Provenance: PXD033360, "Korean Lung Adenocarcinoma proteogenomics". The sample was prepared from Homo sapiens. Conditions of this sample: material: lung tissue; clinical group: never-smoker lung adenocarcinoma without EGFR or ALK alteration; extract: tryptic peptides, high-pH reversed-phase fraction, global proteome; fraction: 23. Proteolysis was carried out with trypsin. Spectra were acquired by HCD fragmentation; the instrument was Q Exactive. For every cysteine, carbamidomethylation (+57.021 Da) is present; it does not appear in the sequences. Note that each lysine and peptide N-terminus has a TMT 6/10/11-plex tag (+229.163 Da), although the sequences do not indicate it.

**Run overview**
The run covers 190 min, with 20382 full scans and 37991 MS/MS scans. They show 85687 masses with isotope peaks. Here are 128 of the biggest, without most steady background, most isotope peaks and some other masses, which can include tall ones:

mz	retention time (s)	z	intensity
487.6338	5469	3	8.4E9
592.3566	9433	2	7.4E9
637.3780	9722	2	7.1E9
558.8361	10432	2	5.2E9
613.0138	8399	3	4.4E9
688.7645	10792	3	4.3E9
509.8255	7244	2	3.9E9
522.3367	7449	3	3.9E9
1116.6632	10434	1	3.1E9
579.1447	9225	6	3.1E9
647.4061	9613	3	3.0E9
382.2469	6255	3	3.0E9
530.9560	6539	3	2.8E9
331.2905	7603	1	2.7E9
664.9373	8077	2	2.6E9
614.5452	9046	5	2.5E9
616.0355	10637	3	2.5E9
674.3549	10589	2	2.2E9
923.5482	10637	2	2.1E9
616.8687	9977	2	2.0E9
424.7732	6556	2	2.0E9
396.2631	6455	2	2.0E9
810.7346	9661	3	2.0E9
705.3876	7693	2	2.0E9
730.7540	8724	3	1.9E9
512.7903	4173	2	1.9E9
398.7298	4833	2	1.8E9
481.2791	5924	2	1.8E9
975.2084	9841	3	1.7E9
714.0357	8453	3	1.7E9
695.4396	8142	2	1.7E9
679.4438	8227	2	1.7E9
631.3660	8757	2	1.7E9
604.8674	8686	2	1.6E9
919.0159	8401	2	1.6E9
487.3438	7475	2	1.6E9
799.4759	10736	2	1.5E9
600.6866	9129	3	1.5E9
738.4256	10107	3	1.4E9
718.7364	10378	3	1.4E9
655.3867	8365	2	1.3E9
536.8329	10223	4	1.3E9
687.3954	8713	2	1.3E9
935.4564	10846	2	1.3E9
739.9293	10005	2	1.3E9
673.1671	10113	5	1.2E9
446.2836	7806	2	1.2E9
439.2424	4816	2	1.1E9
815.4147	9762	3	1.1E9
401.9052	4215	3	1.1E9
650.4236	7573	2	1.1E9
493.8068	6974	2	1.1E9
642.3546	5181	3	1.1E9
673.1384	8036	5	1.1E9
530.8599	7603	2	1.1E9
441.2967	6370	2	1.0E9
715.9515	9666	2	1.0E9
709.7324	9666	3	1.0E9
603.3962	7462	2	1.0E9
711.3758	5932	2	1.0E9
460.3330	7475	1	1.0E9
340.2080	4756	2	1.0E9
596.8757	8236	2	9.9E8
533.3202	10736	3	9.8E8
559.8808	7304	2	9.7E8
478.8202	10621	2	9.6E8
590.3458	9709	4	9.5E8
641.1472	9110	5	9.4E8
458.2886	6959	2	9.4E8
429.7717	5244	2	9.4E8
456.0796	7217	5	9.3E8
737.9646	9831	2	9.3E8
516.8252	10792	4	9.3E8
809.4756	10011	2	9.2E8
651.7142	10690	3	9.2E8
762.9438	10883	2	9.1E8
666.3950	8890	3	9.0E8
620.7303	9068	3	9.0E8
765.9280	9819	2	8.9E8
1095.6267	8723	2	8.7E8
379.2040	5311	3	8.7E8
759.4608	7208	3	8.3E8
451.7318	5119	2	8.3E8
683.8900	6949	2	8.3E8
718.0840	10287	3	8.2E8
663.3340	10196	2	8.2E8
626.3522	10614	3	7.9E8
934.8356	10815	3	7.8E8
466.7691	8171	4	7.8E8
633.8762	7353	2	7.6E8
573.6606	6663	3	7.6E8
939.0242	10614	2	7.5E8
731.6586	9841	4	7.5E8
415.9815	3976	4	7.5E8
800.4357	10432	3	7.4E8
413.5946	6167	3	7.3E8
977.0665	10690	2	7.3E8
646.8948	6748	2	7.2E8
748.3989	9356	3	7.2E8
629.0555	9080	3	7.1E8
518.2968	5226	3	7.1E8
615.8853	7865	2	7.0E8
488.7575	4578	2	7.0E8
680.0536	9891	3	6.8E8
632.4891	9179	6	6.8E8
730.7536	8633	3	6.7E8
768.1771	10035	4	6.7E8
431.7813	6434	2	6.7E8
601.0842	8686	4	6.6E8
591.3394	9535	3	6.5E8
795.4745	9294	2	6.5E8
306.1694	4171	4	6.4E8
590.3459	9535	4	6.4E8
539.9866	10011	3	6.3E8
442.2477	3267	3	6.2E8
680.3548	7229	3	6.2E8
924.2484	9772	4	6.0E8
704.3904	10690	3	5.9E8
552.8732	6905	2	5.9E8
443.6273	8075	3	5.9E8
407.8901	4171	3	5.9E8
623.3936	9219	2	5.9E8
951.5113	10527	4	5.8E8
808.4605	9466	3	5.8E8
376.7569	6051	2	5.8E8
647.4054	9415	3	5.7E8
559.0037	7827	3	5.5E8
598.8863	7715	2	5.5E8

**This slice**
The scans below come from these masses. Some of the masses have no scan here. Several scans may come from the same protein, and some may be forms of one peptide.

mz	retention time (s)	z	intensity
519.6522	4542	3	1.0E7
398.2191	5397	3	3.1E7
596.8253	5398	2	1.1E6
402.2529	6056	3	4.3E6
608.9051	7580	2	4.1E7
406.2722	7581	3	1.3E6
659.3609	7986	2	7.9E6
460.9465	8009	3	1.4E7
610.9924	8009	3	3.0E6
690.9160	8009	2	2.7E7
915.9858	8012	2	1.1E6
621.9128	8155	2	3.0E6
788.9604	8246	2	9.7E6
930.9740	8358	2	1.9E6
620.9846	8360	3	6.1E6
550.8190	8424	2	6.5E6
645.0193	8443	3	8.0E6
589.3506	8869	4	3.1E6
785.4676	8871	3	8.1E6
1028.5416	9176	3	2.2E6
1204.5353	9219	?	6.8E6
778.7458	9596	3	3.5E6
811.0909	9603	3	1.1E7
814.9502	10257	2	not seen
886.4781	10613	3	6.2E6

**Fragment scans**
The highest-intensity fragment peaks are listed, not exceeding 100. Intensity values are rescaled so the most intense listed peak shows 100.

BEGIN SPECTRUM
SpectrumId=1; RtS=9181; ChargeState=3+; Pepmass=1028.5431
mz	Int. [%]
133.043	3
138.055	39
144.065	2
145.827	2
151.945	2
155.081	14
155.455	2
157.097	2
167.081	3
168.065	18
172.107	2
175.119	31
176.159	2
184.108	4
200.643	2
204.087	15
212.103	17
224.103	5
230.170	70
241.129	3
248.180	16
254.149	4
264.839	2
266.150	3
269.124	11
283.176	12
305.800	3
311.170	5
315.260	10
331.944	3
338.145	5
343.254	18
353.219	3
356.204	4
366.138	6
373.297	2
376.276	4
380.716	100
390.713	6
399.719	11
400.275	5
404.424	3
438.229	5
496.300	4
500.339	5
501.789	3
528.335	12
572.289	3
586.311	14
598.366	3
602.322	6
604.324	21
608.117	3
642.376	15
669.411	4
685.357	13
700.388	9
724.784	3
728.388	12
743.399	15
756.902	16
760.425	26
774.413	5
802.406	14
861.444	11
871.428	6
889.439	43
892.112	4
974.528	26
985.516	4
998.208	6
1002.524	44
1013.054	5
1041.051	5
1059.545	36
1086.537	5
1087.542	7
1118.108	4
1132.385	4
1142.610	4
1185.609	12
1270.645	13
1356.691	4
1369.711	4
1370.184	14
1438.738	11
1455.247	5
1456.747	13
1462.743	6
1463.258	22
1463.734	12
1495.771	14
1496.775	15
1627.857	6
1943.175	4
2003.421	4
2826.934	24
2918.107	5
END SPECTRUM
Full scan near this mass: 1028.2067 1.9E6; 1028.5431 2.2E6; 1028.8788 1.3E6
Best match: IGQNCSIGPNVSLGPGVVVEDGVCIRR via the M+2 peak
Match confidence: near certain
Also possible: none
From: Mannose-1-phosphate guanylyltransferase catalytic subunit beta (GMPPB, Q9Y5P6)
Fragment assignments: {"y6++": 380.716, "whole tag": 230.170, "b7": 1002.524, "b6": 889.439, "b8": 1059.545, "y1": 175.119, "y6": 760.425, "a7": 974.528, "b1": 343.254, "int. PN": 212.103, "y14++": 756.902, "b4": 642.376, "y6-NH3": 743.399, "y14-NH3 isotope": 1496.775, "y14-NH3": 1495.771, "b5": 802.406, "int. GP": 155.081, "y26++": 1370.184, "b10": 1270.645, "b12": 1456.747, "y10-NH3": 1185.609, "b3": 528.335, "y13++": 728.388, "a6": 861.444, "b12-H2O": 1438.738, "int. GPN": 269.124, "a1": 315.260, "y9-NH3 isotope": 1087.542, "b6-H2O": 871.428, "a5": 774.413, "y7++": 438.229, "y9-NH3": 1086.537, "a3": 500.339, "b2": 400.275, "int. PNV": 311.170, "int. PGV": 254.149, "b11": 1369.711, "int. PN-CO": 184.108, "imm. C(cam)": 133.043, "int. PGVV": 353.219, "int. GV": 157.097}

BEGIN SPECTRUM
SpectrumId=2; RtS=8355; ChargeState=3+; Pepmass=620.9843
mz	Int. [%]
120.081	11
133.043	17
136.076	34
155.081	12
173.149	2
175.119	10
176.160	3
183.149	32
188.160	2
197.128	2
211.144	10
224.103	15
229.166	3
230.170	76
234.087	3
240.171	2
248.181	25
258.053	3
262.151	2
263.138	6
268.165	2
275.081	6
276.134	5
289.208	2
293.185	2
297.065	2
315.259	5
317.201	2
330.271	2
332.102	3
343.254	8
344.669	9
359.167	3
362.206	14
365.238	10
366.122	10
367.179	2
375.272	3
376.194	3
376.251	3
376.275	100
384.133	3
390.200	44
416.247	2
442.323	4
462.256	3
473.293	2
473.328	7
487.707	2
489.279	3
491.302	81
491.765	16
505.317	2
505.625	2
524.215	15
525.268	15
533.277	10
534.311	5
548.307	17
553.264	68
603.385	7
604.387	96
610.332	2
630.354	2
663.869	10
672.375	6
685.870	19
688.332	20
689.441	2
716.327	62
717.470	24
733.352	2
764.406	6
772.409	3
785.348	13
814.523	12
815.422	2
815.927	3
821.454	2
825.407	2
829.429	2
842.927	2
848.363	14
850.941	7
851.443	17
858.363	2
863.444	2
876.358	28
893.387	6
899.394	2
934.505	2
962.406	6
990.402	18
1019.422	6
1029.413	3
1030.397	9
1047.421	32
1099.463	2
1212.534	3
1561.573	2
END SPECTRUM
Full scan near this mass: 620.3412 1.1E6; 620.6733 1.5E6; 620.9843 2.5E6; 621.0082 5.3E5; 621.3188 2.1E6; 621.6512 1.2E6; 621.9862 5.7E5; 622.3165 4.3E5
Best match: CYYCNGPILDK
Match confidence: near certain
Also possible: none
From: Paxillin (PXN, P49023)
Fragment assignments: {"y1": 376.275, "y3": 604.387, "y2": 491.302, "whole tag": 230.170, "b2": 553.264, "b3": 716.327, "b1": 390.200, "imm. Y": 136.076, "b6": 1047.421, "int. PI-CO": 183.149, "b4": 876.358, "y4": 717.470, "a3": 688.332, "b5": 990.402, "imm. C(cam)": 133.043, "a2": 525.268, "a4": 848.363, "a1": 362.206, "int. GP": 155.081, "y5": 814.523, "int. PI": 211.144, "b6-NH3": 1030.397, "a5": 962.406, "int. CN": 275.081, "a6": 1019.422, "b6-H2O": 1029.413, "int. CNG": 332.102, "int. GPI": 268.165, "y2-H2O": 473.293}

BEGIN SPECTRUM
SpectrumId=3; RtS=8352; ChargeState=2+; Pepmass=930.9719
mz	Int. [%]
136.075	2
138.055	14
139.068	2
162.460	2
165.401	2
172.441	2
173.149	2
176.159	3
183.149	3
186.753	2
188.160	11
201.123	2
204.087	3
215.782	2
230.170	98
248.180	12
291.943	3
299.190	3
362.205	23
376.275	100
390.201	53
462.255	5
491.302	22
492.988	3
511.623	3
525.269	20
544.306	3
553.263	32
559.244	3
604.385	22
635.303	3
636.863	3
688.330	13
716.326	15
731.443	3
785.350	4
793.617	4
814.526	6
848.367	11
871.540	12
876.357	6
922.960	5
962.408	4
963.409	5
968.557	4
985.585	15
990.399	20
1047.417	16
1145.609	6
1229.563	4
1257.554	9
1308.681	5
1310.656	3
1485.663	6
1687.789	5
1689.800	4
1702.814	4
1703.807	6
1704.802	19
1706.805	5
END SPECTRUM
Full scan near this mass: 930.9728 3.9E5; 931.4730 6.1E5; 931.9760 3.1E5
Same neutral mass as scan 2, at another charge and at about the same time. The peaks in common include that scan's b3, b4, b5, b6, y1, y2, y3 and y5.
Best match: CYYCNGPILDK
Match confidence: near certain
Also possible: none
From: Paxillin (PXN, P49023)
Fragment assignments: {"y1": 376.275, "whole tag": 230.170, "b1": 390.201, "b2": 553.263, "a1": 362.205, "y2": 491.302, "y3": 604.385, "a2": 525.269, "b5": 990.399, "b6": 1047.417, "y7": 985.585, "b3": 716.326, "a3": 688.330, "y6": 871.540, "a4": 848.367, "b8": 1257.554, "y5": 814.526, "y8": 1145.609, "b10": 1485.663, "b4": 876.357, "y9": 1308.681, "y7-NH3": 968.557, "a8": 1229.563, "a5": 962.408, "imm. Y": 136.075}

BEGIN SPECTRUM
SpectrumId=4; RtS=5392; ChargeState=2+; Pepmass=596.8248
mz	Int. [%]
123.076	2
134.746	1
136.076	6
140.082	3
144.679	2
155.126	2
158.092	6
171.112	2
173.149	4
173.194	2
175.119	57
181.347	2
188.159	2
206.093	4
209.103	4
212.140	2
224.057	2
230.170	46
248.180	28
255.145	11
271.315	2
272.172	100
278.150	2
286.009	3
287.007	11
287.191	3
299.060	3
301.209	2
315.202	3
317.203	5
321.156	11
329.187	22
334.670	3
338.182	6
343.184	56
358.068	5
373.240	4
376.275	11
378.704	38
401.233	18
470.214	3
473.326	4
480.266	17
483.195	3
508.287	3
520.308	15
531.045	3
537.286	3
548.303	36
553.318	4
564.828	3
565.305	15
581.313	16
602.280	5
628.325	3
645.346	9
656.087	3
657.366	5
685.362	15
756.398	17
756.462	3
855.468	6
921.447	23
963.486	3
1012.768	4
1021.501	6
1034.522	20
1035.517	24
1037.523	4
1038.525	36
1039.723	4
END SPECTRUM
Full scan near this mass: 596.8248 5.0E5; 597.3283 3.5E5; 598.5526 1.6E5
Best match: GNFHAVYR
Match confidence: near certain
Also possible: none
From: Protein S100-A8 (S100A8, P05109)
Fragment assignments: {"y1": 175.119, "b4++": 343.184, "whole tag": 230.170, "b5++": 378.704, "b3": 548.303, "b2": 401.233, "b5": 756.398, "a3": 520.308, "b4": 685.362, "y2-NH3": 321.156, "y5": 645.346, "y1-NH3": 158.092, "imm. Y": 136.076, "y2": 338.182, "b6": 855.468, "a4": 657.366, "a2": 373.240, "b4-NH3++": 334.670, "y5-NH3": 628.325, "b1": 287.191, "y4": 508.287, "int. NFHA": 470.214}

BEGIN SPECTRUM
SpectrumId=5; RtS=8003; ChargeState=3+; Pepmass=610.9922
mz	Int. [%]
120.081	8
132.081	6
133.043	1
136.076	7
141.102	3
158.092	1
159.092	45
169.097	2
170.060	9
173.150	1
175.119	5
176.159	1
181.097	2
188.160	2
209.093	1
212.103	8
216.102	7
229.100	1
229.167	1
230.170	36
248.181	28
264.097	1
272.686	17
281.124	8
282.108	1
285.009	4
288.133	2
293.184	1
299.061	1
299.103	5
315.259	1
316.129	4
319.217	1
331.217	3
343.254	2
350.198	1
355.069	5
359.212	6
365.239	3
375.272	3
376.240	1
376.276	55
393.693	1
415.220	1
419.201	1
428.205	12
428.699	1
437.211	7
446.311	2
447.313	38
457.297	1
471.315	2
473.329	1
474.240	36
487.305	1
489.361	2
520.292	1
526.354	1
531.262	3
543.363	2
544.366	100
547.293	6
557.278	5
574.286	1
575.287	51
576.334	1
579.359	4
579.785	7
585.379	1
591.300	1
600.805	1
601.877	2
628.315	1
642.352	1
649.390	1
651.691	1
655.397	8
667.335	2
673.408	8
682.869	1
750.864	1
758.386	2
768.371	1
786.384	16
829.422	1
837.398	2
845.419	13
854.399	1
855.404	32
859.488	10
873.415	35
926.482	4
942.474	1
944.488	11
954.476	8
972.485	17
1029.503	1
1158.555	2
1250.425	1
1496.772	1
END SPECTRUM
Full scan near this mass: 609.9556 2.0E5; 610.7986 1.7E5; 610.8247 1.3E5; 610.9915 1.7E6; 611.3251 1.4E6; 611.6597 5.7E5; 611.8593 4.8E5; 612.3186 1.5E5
Best match: EDTPNSVWEPAK
Match confidence: near certain
Also possible: none
From: Complement C1s subcomponent (C1S, P09871)
Fragment assignments: {"y3": 544.366, "y1": 376.276, "b3": 575.287, "imm. W": 159.092, "y2": 447.313, "whole tag": 230.170, "b2": 474.240, "b6": 873.415, "b6-H2O": 855.404, "y3++": 272.686, "b7": 972.485, "b5": 786.384, "a6": 845.419, "a7": 944.488, "y5": 859.488, "b7-H2O": 954.476, "y4": 673.408, "y4-H2O": 655.397, "int. PN": 212.103, "b1": 359.212, "a3": 547.293, "b3-H2O": 557.278, "int. WE": 316.129, "int. PA-CO": 141.102, "a1": 331.217, "b8": 1158.555, "int. WE-CO": 288.133, "a5": 758.386, "int. PA": 169.097, "b5-H2O": 768.371, "y3-H2O": 526.354}

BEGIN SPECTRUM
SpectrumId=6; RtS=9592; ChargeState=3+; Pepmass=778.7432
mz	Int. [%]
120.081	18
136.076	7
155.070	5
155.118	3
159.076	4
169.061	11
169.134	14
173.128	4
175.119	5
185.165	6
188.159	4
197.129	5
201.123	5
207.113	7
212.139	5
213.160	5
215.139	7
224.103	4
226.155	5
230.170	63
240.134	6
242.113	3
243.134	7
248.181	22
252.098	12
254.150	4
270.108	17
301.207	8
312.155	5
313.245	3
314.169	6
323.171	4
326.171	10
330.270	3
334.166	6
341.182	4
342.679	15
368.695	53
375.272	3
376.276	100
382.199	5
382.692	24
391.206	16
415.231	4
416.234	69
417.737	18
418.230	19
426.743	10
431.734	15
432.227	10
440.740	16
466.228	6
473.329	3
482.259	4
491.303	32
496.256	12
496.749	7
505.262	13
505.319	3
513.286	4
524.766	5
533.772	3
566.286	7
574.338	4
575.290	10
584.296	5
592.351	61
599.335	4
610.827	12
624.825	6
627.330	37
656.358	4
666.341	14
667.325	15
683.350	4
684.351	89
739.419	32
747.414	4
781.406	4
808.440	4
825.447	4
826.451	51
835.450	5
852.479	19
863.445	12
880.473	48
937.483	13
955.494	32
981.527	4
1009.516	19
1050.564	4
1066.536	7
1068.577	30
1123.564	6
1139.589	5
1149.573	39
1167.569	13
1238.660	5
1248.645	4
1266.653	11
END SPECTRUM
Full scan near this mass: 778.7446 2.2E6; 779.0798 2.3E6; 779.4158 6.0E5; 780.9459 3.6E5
Best match: ADPNGPVEGTVIESFTDK
Match confidence: near certain
Also possible: none
From: Translation initiation factor IF-2, mitochondrial (MTIF2, P46199)
Fragment assignments: {"y1": 376.276, "b5": 684.351, "b2": 416.234, "whole tag": 230.170, "y3": 592.351, "y5": 826.451, "b7": 880.473, "b10-H2O": 1149.573, "b4": 627.330, "y6": 955.494, "y4": 739.419, "y2": 491.303, "y7": 1068.577, "a7": 852.479, "b8": 1009.516, "imm. F": 120.081, "b5-NH3": 667.325, "int. PV-CO": 169.134, "b5-H2O": 666.341, "y6-H2O": 937.483, "b7-NH3": 863.445, "b11": 1266.653, "int. PVE": 326.171, "b1": 301.207, "int. IE": 243.134, "b9": 1066.536, "int. IE-CO": 215.139, "int. VI-CO": 185.165, "int. PV": 197.129, "int. VI": 213.160, "a11": 1238.660, "int. TV": 201.123, "b6": 781.406, "a8": 981.527, "a5": 656.358, "y5-H2O": 808.440, "y7-H2O": 1050.564, "b3": 513.286, "int. TV-CO": 173.128, "int. GPV": 254.150, "b11-H2O": 1248.645, "int. GT": 159.076, "a4": 599.335, "y3-H2O": 574.338}

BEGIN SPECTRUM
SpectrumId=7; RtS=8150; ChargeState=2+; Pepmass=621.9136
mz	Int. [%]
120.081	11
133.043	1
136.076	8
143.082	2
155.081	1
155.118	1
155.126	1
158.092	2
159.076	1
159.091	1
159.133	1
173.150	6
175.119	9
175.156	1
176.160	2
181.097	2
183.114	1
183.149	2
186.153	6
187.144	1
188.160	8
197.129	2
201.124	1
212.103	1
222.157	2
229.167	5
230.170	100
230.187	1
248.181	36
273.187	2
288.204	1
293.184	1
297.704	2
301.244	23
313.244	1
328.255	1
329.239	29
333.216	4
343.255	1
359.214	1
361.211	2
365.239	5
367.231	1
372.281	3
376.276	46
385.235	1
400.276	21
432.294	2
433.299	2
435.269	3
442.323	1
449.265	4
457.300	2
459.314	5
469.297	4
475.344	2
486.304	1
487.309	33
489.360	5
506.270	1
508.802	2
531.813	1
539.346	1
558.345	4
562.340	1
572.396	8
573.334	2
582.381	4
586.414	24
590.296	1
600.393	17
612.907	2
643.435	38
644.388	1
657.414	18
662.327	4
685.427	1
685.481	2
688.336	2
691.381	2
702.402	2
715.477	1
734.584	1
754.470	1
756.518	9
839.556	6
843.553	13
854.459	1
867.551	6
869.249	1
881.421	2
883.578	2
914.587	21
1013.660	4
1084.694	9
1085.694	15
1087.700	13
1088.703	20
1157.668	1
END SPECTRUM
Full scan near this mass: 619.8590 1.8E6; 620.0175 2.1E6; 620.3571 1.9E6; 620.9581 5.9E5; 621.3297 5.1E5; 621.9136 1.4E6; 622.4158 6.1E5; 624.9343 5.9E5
Best match: VASLGPIK
Match confidence: near certain
Also possible: none
From: Protein arginine methyltransferase NDUFAF7, mitochondrial (NDUFAF7, Q7L592)
Fragment assignments: {"whole tag": 230.170, "y1": 376.276, "y4": 643.435, "b3": 487.309, "b1": 329.239, "y3": 586.414, "a1": 301.244, "y7": 914.587, "b2": 400.276, "b5": 657.414, "b4": 600.393, "y6": 843.553, "y5": 756.518, "a4": 572.396, "b7": 867.551, "a7": 839.556, "a3": 459.314, "y2": 489.360, "b4-H2O": 582.381, "b3-H2O": 469.297, "a2": 372.281, "precursor-H2O++": 612.907, "b6": 754.470, "int. SL": 201.124, "int. GP": 155.081, "int. AS": 159.076, "int. SL-H2O": 183.114}

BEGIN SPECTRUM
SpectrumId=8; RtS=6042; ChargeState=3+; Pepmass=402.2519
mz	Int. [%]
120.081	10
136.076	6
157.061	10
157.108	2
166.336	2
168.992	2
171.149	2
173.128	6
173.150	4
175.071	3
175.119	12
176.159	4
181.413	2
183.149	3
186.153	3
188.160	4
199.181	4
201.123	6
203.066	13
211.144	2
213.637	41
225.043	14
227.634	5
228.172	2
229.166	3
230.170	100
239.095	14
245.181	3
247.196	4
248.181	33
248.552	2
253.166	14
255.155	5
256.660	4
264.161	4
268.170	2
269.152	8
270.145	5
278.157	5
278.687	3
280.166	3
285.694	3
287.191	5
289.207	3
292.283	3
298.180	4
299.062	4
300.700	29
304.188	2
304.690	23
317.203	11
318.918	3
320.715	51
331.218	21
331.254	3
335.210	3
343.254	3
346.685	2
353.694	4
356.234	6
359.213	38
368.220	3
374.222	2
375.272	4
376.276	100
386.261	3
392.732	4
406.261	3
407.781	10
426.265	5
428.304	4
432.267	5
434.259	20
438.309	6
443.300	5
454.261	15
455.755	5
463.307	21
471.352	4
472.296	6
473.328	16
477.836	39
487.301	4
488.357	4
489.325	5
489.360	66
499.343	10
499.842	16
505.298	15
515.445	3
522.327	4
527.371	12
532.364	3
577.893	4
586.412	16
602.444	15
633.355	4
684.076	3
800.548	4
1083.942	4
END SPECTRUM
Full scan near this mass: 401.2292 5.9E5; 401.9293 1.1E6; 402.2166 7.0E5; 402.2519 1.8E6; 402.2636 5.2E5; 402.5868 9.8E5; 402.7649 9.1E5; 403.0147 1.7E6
Best match: unassigned

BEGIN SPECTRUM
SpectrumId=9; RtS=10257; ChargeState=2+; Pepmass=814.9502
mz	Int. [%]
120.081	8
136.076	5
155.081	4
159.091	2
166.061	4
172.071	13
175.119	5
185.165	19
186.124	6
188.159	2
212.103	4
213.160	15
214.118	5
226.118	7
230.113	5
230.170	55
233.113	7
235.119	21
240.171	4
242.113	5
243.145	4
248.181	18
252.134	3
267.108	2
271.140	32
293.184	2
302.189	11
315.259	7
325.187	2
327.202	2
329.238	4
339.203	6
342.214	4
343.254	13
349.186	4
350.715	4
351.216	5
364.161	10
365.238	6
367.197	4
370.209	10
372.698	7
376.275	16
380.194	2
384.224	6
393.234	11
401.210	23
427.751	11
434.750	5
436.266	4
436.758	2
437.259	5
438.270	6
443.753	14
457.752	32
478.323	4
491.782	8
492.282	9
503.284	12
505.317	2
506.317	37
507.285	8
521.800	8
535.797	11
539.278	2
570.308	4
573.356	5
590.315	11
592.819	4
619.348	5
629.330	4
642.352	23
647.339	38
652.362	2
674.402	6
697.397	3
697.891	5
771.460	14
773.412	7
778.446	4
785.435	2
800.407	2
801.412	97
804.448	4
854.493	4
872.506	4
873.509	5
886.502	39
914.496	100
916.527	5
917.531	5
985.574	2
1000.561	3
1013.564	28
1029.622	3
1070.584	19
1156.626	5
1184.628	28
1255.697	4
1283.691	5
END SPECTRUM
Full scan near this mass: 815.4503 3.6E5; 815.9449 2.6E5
Best match: LCSGPGIVGNVLVD
Match confidence: near certain
Also possible: none
From: Mannose-1-phosphate guanylyltransferase catalytic subunit beta (GMPPB, Q9Y5P6)
Fragment assignments: {"b7": 914.496, "b6": 801.412, "whole tag": 230.170, "a7": 886.502, "b4": 647.339, "int. VGN": 271.140, "b8": 1013.564, "b10": 1184.628, "b9": 1070.584, "b1": 343.254, "b2": 503.284, "b3": 590.315, "int. VGNV": 370.209, "a1": 315.259, "a6": 773.412, "y2": 233.113, "int. IVGN": 384.224, "a10": 1156.626, "int. SGP": 242.113, "b11": 1283.691, "int. GPG": 212.103, "a11": 1255.697, "b4-H2O": 629.330, "a8": 985.574, "int. GPGI": 325.187, "int. NVL": 327.202}

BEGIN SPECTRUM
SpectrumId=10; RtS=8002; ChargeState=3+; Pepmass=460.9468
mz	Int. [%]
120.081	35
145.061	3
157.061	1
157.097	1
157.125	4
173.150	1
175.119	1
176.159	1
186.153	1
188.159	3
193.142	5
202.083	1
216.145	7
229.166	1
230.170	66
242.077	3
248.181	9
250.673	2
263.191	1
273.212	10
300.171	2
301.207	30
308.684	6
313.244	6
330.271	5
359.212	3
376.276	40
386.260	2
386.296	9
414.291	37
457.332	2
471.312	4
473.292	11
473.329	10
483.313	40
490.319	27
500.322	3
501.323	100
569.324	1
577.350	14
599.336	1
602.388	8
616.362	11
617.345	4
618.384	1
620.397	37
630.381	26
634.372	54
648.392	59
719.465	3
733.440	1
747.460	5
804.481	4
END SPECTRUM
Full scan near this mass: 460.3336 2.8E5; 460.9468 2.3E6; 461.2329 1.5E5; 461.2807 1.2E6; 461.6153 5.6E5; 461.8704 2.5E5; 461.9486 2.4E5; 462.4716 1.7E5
Best match: AISFVGSNK
Match confidence: near certain
Also possible: none
From: Methylmalonate-semialdehyde/malonate-semialdehyde dehydrogenase [acylating], mitochondrial (ALDH6A1, Q02252)
Fragment assignments: {"b3": 501.323, "whole tag": 230.170, "b4": 648.392, "y4": 634.372, "b3-H2O": 483.313, "y1": 376.276, "b2": 414.291, "a4": 620.397, "imm. F": 120.081, "b1": 301.207, "y2": 490.319, "b4-H2O": 630.381, "y3": 577.350, "y4-H2O": 616.362, "y2-NH3": 473.292, "a3": 473.329, "a1": 273.212, "a2": 386.296, "y4-H2O++": 308.684, "b5": 747.460, "y4-NH3": 617.345, "b6": 804.481, "a5": 719.465, "int. GS": 145.061, "int. SN": 202.083, "int. VG": 157.097, "y5": 733.440}

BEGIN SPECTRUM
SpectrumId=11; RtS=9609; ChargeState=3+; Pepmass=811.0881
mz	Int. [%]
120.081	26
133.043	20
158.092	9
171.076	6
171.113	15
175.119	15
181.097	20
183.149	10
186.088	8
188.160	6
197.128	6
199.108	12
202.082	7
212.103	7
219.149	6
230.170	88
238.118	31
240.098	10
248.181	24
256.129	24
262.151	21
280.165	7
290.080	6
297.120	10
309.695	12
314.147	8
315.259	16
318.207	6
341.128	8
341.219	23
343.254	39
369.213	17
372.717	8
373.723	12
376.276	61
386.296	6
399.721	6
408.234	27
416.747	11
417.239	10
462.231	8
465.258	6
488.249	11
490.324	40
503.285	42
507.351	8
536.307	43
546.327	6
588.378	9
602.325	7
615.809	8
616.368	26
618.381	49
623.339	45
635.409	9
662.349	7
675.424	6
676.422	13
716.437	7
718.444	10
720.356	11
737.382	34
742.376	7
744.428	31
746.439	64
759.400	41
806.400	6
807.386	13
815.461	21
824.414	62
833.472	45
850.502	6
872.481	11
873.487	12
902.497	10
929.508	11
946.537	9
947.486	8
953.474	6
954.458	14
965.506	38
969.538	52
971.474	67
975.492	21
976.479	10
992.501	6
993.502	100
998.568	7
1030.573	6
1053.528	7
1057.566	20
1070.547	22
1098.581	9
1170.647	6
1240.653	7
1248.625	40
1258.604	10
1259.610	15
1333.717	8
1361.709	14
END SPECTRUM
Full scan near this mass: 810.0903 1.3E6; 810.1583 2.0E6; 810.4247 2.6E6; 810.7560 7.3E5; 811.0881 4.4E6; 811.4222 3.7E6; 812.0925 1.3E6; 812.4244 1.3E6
Best match: LFQQSCPTGLVFSNSCK
Match confidence: near certain
Also possible: none
From: Chitotriosidase-1 (CHIT1, Q13231)
Fragment assignments: {"b6": 993.502, "whole tag": 230.170, "y6": 971.474, "b4": 746.439, "y5": 824.414, "y1": 376.276, "b3": 618.381, "b5": 833.472, "y3": 623.339, "y2": 536.307, "b9": 1248.625, "b2": 490.324, "b1": 343.254, "a6": 965.506, "y4": 737.382, "int. PTG-H2O": 238.118, "imm. F": 120.081, "int. PTG": 256.129, "y7": 1070.547, "b6-H2O": 975.492, "b5-H2O": 815.461, "int. PT-H2O": 181.097, "imm. C(cam)": 133.043, "int. PTGL": 369.213, "a1": 315.259, "int. GL": 171.113, "y6-NH3": 954.458, "b10": 1361.709, "y5-NH3": 807.386, "int. PT": 199.108, "y4-NH3": 720.356, "b6-NH3": 976.479, "a4": 718.444, "a10": 1333.717, "y10-H2O++": 662.349, "y9": 1240.653, "int. SN": 202.082, "y7-NH3": 1053.528, "y5-H2O": 806.400, "y6-H2O": 953.474}

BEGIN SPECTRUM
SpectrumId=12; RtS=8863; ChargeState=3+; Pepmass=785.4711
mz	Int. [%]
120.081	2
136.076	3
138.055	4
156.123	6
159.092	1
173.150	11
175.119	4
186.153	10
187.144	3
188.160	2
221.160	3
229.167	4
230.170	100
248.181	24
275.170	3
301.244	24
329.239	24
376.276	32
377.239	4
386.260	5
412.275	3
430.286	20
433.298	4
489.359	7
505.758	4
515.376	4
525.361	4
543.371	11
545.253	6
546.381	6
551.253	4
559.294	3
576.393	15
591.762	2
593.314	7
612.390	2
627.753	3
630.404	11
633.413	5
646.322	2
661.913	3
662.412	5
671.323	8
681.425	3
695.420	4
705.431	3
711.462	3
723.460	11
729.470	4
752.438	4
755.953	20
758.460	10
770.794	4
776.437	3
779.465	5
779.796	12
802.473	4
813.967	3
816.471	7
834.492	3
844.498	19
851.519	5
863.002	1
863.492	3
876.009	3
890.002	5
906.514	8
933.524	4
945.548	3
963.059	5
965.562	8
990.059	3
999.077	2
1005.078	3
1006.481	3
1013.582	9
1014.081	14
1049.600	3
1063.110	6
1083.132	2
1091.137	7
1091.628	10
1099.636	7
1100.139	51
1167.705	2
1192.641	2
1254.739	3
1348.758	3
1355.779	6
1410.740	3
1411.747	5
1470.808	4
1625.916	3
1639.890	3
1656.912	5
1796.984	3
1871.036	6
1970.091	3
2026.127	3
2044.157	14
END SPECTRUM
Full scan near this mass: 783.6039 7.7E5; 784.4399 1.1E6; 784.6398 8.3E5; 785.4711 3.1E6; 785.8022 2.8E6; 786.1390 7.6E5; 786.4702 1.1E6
Best match: VTISVDTSKNQFSLK
Match confidence: near certain
Also possible: none
From: Immunoglobulin heavy variable 4-34 (IGHV4-34, P06331) (or a close relative)
Fragment assignments: {"whole tag": 230.170, "y1": 376.276, "b1": 329.239, "a1": 301.244, "b2": 430.286, "y9++": 755.953, "b6": 844.498, "y3": 576.393, "y14++ isotope": 1014.081, "precursor-NH3+++": 779.796, "b4": 630.404, "b3": 543.371, "y4": 723.460, "y14++": 1013.582, "y6": 965.562, "y12++": 906.514, "y2": 489.359, "b11++": 816.471, "y5": 851.519, "b12++": 890.002, "precursor-H2O+++": 779.465, "y7++ isotope": 662.412, "y13++": 963.059, "b13++": 933.524, "b9++": 695.420, "b10++": 752.438, "a3": 515.376, "b3-H2O": 525.361, "b5": 729.470, "b14++": 990.059, "y7++": 661.913, "b5-H2O": 711.462, "b7": 945.548, "y8++": 705.431, "y5-NH3": 834.492, "b2-H2O": 412.275, "y10": 1625.916, "y14-NH3++": 1005.078, "imm. F": 120.081, "b4-H2O": 612.390, "y11++": 863.002}

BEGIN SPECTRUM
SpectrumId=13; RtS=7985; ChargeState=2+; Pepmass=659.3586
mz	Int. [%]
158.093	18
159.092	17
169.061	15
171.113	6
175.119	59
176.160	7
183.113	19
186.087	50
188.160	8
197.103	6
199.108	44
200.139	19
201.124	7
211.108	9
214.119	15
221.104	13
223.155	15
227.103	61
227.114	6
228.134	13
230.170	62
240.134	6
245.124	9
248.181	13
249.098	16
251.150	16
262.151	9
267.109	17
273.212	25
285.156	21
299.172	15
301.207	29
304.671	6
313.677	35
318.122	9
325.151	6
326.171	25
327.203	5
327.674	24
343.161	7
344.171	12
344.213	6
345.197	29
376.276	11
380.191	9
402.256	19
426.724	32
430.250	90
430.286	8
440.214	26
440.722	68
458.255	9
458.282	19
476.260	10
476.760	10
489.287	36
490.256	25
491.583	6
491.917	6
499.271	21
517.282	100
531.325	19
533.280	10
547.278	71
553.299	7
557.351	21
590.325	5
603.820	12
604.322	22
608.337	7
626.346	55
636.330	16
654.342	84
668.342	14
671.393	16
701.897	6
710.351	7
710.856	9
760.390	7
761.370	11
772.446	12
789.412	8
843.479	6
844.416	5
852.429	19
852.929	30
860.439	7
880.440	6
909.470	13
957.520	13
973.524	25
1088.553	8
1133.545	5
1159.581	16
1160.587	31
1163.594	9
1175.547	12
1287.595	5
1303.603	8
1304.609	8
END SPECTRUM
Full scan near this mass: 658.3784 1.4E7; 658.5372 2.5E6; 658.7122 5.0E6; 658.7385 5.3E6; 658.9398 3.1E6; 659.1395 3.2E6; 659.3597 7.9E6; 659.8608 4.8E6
Best match: DLVNTANWR
Match confidence: very likely
Also possible: none
From: Desmocollin-2 (DSC2, Q02487)
Fragment assignments: {"whole tag": 230.170, "y1": 175.119, "b1": 345.197, "y8": 973.524, "b3": 557.351, "b2": 458.282, "y1-NH3": 158.093, "imm. W": 159.092, "b4": 671.393, "b7": 957.520, "y2-NH3": 344.171, "b5": 772.446, "y6": 761.370, "a2": 430.286, "y7": 860.439, "b6": 843.479}

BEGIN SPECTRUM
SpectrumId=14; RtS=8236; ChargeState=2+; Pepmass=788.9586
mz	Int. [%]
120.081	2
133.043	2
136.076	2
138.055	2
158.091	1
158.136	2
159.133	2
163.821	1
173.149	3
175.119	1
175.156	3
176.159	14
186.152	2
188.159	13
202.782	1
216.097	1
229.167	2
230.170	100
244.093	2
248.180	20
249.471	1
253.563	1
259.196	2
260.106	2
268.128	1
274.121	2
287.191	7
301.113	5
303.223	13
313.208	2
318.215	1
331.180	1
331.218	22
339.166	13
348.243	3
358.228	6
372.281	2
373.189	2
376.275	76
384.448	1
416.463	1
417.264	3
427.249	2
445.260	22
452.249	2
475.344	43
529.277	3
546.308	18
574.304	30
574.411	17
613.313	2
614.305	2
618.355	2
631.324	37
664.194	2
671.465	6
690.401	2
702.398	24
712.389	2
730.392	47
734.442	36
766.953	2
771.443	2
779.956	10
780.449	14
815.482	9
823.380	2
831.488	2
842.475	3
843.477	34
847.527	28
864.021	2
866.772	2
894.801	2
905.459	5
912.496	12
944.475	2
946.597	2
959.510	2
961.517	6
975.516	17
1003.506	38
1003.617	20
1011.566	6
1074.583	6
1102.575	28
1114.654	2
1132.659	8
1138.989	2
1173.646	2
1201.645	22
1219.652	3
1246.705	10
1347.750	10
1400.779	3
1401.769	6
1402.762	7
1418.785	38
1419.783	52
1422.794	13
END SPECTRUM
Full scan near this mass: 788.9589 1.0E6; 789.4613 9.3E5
Best match: TNEGVLCVVK
Match confidence: near certain
Also possible: none
From: Desmocollin-2 (DSC2, Q02487) (or a close relative)
Fragment assignments: {"whole tag": 230.170, "y1": 376.275, "b5": 730.392, "y2": 475.344, "b7": 1003.506, "b4": 631.324, "y4": 734.442, "b6": 843.477, "b3": 574.304, "y5": 847.527, "b8": 1102.575, "a5": 702.398, "b1": 331.218, "b2": 445.260, "b9": 1201.645, "y7": 1003.617, "a3": 546.308, "a7": 975.516, "y3": 574.411, "precursor-NH3++": 780.449, "a1": 303.223, "precursor-H2O++": 779.956, "y9": 1246.705, "a6": 815.482, "y8": 1132.659, "a8": 1074.583, "int. NEG": 301.113, "a2": 417.264, "y6": 946.597, "b5-H2O": 712.389, "int. LC": 274.121, "a9": 1173.646, "imm. C(cam)": 133.043, "b4-H2O": 613.313, "b2-H2O": 427.249, "int. VLC": 373.189, "int. CV": 260.106, "y8-H2O": 1114.654, "int. NE": 244.093, "int. NE-CO": 216.097}

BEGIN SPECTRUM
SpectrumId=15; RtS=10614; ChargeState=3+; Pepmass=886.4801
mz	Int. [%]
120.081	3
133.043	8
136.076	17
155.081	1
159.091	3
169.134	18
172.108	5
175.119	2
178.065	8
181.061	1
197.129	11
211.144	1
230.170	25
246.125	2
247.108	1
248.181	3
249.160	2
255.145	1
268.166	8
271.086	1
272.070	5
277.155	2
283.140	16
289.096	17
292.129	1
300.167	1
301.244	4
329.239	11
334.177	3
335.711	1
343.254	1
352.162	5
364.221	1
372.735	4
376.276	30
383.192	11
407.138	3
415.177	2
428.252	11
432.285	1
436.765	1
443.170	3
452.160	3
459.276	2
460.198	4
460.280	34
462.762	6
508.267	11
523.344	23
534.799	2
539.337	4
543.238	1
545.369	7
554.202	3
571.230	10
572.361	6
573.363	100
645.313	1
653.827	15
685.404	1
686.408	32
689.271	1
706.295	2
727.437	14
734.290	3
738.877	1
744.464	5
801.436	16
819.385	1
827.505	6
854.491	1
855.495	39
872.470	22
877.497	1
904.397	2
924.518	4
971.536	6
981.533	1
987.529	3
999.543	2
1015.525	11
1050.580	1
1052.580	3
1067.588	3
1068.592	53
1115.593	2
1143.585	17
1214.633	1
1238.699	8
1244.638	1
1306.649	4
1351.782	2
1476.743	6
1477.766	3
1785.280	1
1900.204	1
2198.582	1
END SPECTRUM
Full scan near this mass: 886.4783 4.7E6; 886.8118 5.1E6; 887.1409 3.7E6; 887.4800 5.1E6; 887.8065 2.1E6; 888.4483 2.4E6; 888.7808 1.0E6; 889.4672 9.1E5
Best match: VMLPGQCQYLGLPVADYFK
Match confidence: near certain
Also possible: none
From: ERI1 exoribonuclease 3 (ERI3, O43414)
Fragment assignments: {"b3": 573.363, "y7": 1068.592, "b6": 855.495, "b2": 460.280, "y3": 686.408, "y1": 376.276, "whole tag": 230.170, "y2": 523.344, "y5": 872.470, "int. PV-CO": 169.134, "b8": 1143.585, "int. QC": 289.096, "imm. Y": 136.076, "int. PGQ": 283.140, "y4": 801.436, "b5": 727.437, "b1": 329.239, "int. PV": 197.129, "int. PVAD": 383.192, "b7": 1015.525, "int. PGQCQ": 571.230, "y9": 1238.699, "imm. C(cam)": 133.043, "int. LPG": 268.166, "a3": 545.369, "a6": 827.505, "y6": 971.536, "b11": 1476.743, "a1": 301.244, "b9": 1306.649, "int. PGQC": 443.170, "imm. F": 120.081, "int. CQY": 452.160, "a7": 987.529, "int. YLG": 334.177, "int. PGQCQY": 734.290, "int. YL-CO": 249.160, "y7++": 534.799, "y10": 1351.782, "int. YL": 277.155, "a8": 1115.593, "y7-H2O": 1050.580, "a2": 432.285, "int. QY": 292.129, "int. LP": 211.144, "int. PG": 155.081}

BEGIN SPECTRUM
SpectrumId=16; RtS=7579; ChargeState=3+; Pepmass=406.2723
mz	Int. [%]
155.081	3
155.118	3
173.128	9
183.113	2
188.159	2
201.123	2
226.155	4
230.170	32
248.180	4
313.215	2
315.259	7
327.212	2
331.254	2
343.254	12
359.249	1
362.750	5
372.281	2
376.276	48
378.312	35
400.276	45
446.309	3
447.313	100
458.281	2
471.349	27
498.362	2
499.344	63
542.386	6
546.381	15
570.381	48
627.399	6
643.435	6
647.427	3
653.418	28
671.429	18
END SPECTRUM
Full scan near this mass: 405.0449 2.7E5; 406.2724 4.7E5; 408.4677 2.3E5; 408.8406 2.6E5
Best match: LGVATVAK
Match confidence: near certain
Also possible: none
From: Paxillin (PXN, P49023)
Fragment assignments: {"y2": 447.313, "b3": 499.344, "y1": 376.276, "b4": 570.381, "b2": 400.276, "whole tag": 230.170, "b5-H2O": 653.418, "a3": 471.349, "b5": 671.429, "y3": 546.381, "b1": 343.254, "int. TV-CO": 173.128, "a1": 315.259, "a4": 542.386, "a5": 643.435, "y4": 647.427, "a2": 372.281, "int. TV-H2O": 183.113, "int. TV": 201.123, "y1-NH3": 359.249}

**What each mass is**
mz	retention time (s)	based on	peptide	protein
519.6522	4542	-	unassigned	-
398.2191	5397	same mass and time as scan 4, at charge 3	GNFHAVYR	S100A8
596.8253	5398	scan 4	GNFHAVYR	S100A8
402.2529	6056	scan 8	unassigned	-
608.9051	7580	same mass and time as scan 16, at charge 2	LGVATVAK	PXN
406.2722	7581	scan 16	LGVATVAK	PXN
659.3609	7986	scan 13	DLVNTANWR	DSC2
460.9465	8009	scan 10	AISFVGSNK	ALDH6A1
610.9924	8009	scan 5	EDTPNSVWEPAK	C1S
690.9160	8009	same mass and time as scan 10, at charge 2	AISFVGSNK	ALDH6A1
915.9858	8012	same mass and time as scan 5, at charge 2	EDTPNSVWEPAK	C1S
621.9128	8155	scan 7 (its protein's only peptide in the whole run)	VASLGPIK	NDUFAF7 (rests on one peptide)
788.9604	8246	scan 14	TNEGVLCVVK	DSC2 (or a close relative)
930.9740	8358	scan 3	CYYCNGPILDK	PXN
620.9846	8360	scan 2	CYYCNGPILDK	PXN
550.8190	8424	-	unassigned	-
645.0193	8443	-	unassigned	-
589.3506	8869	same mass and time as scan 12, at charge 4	VTISVDTSKNQFSLK	IGHV4-34 (or a close relative)
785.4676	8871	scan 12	VTISVDTSKNQFSLK	IGHV4-34 (or a close relative)
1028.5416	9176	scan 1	IGQNCSIGPNVSLGPGVVVEDGVCIRR via the M+2 peak	GMPPB
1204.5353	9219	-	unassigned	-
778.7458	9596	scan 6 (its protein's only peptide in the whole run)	ADPNGPVEGTVIESFTDK	MTIF2 (rests on one peptide)
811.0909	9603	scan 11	LFQQSCPTGLVFSNSCK	CHIT1
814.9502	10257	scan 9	LCSGPGIVGNVLVD	GMPPB
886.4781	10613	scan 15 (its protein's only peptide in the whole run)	VMLPGQCQYLGLPVADYFK	ERI3 (rests on one peptide)

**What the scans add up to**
- Scans 1 and 9: 2 peptides of Mannose-1-phosphate guanylyltransferase catalytic subunit beta (GMPPB, Q9Y5P6). These scans cover residues 244-257 and 262-288 of its 360 residues.
- Scans 2, 3 and 16: 2 peptides of Paxillin (PXN, P49023). These scans cover residues 348-355 and 417-427 of its 591 residues.
- Scans 13 and 14: 2 peptides of Desmocollin-2 (DSC2, Q02487). These scans cover residues 382-390 and 412-421 of its 901 residues. 1 of the peptides could also come from a close relative.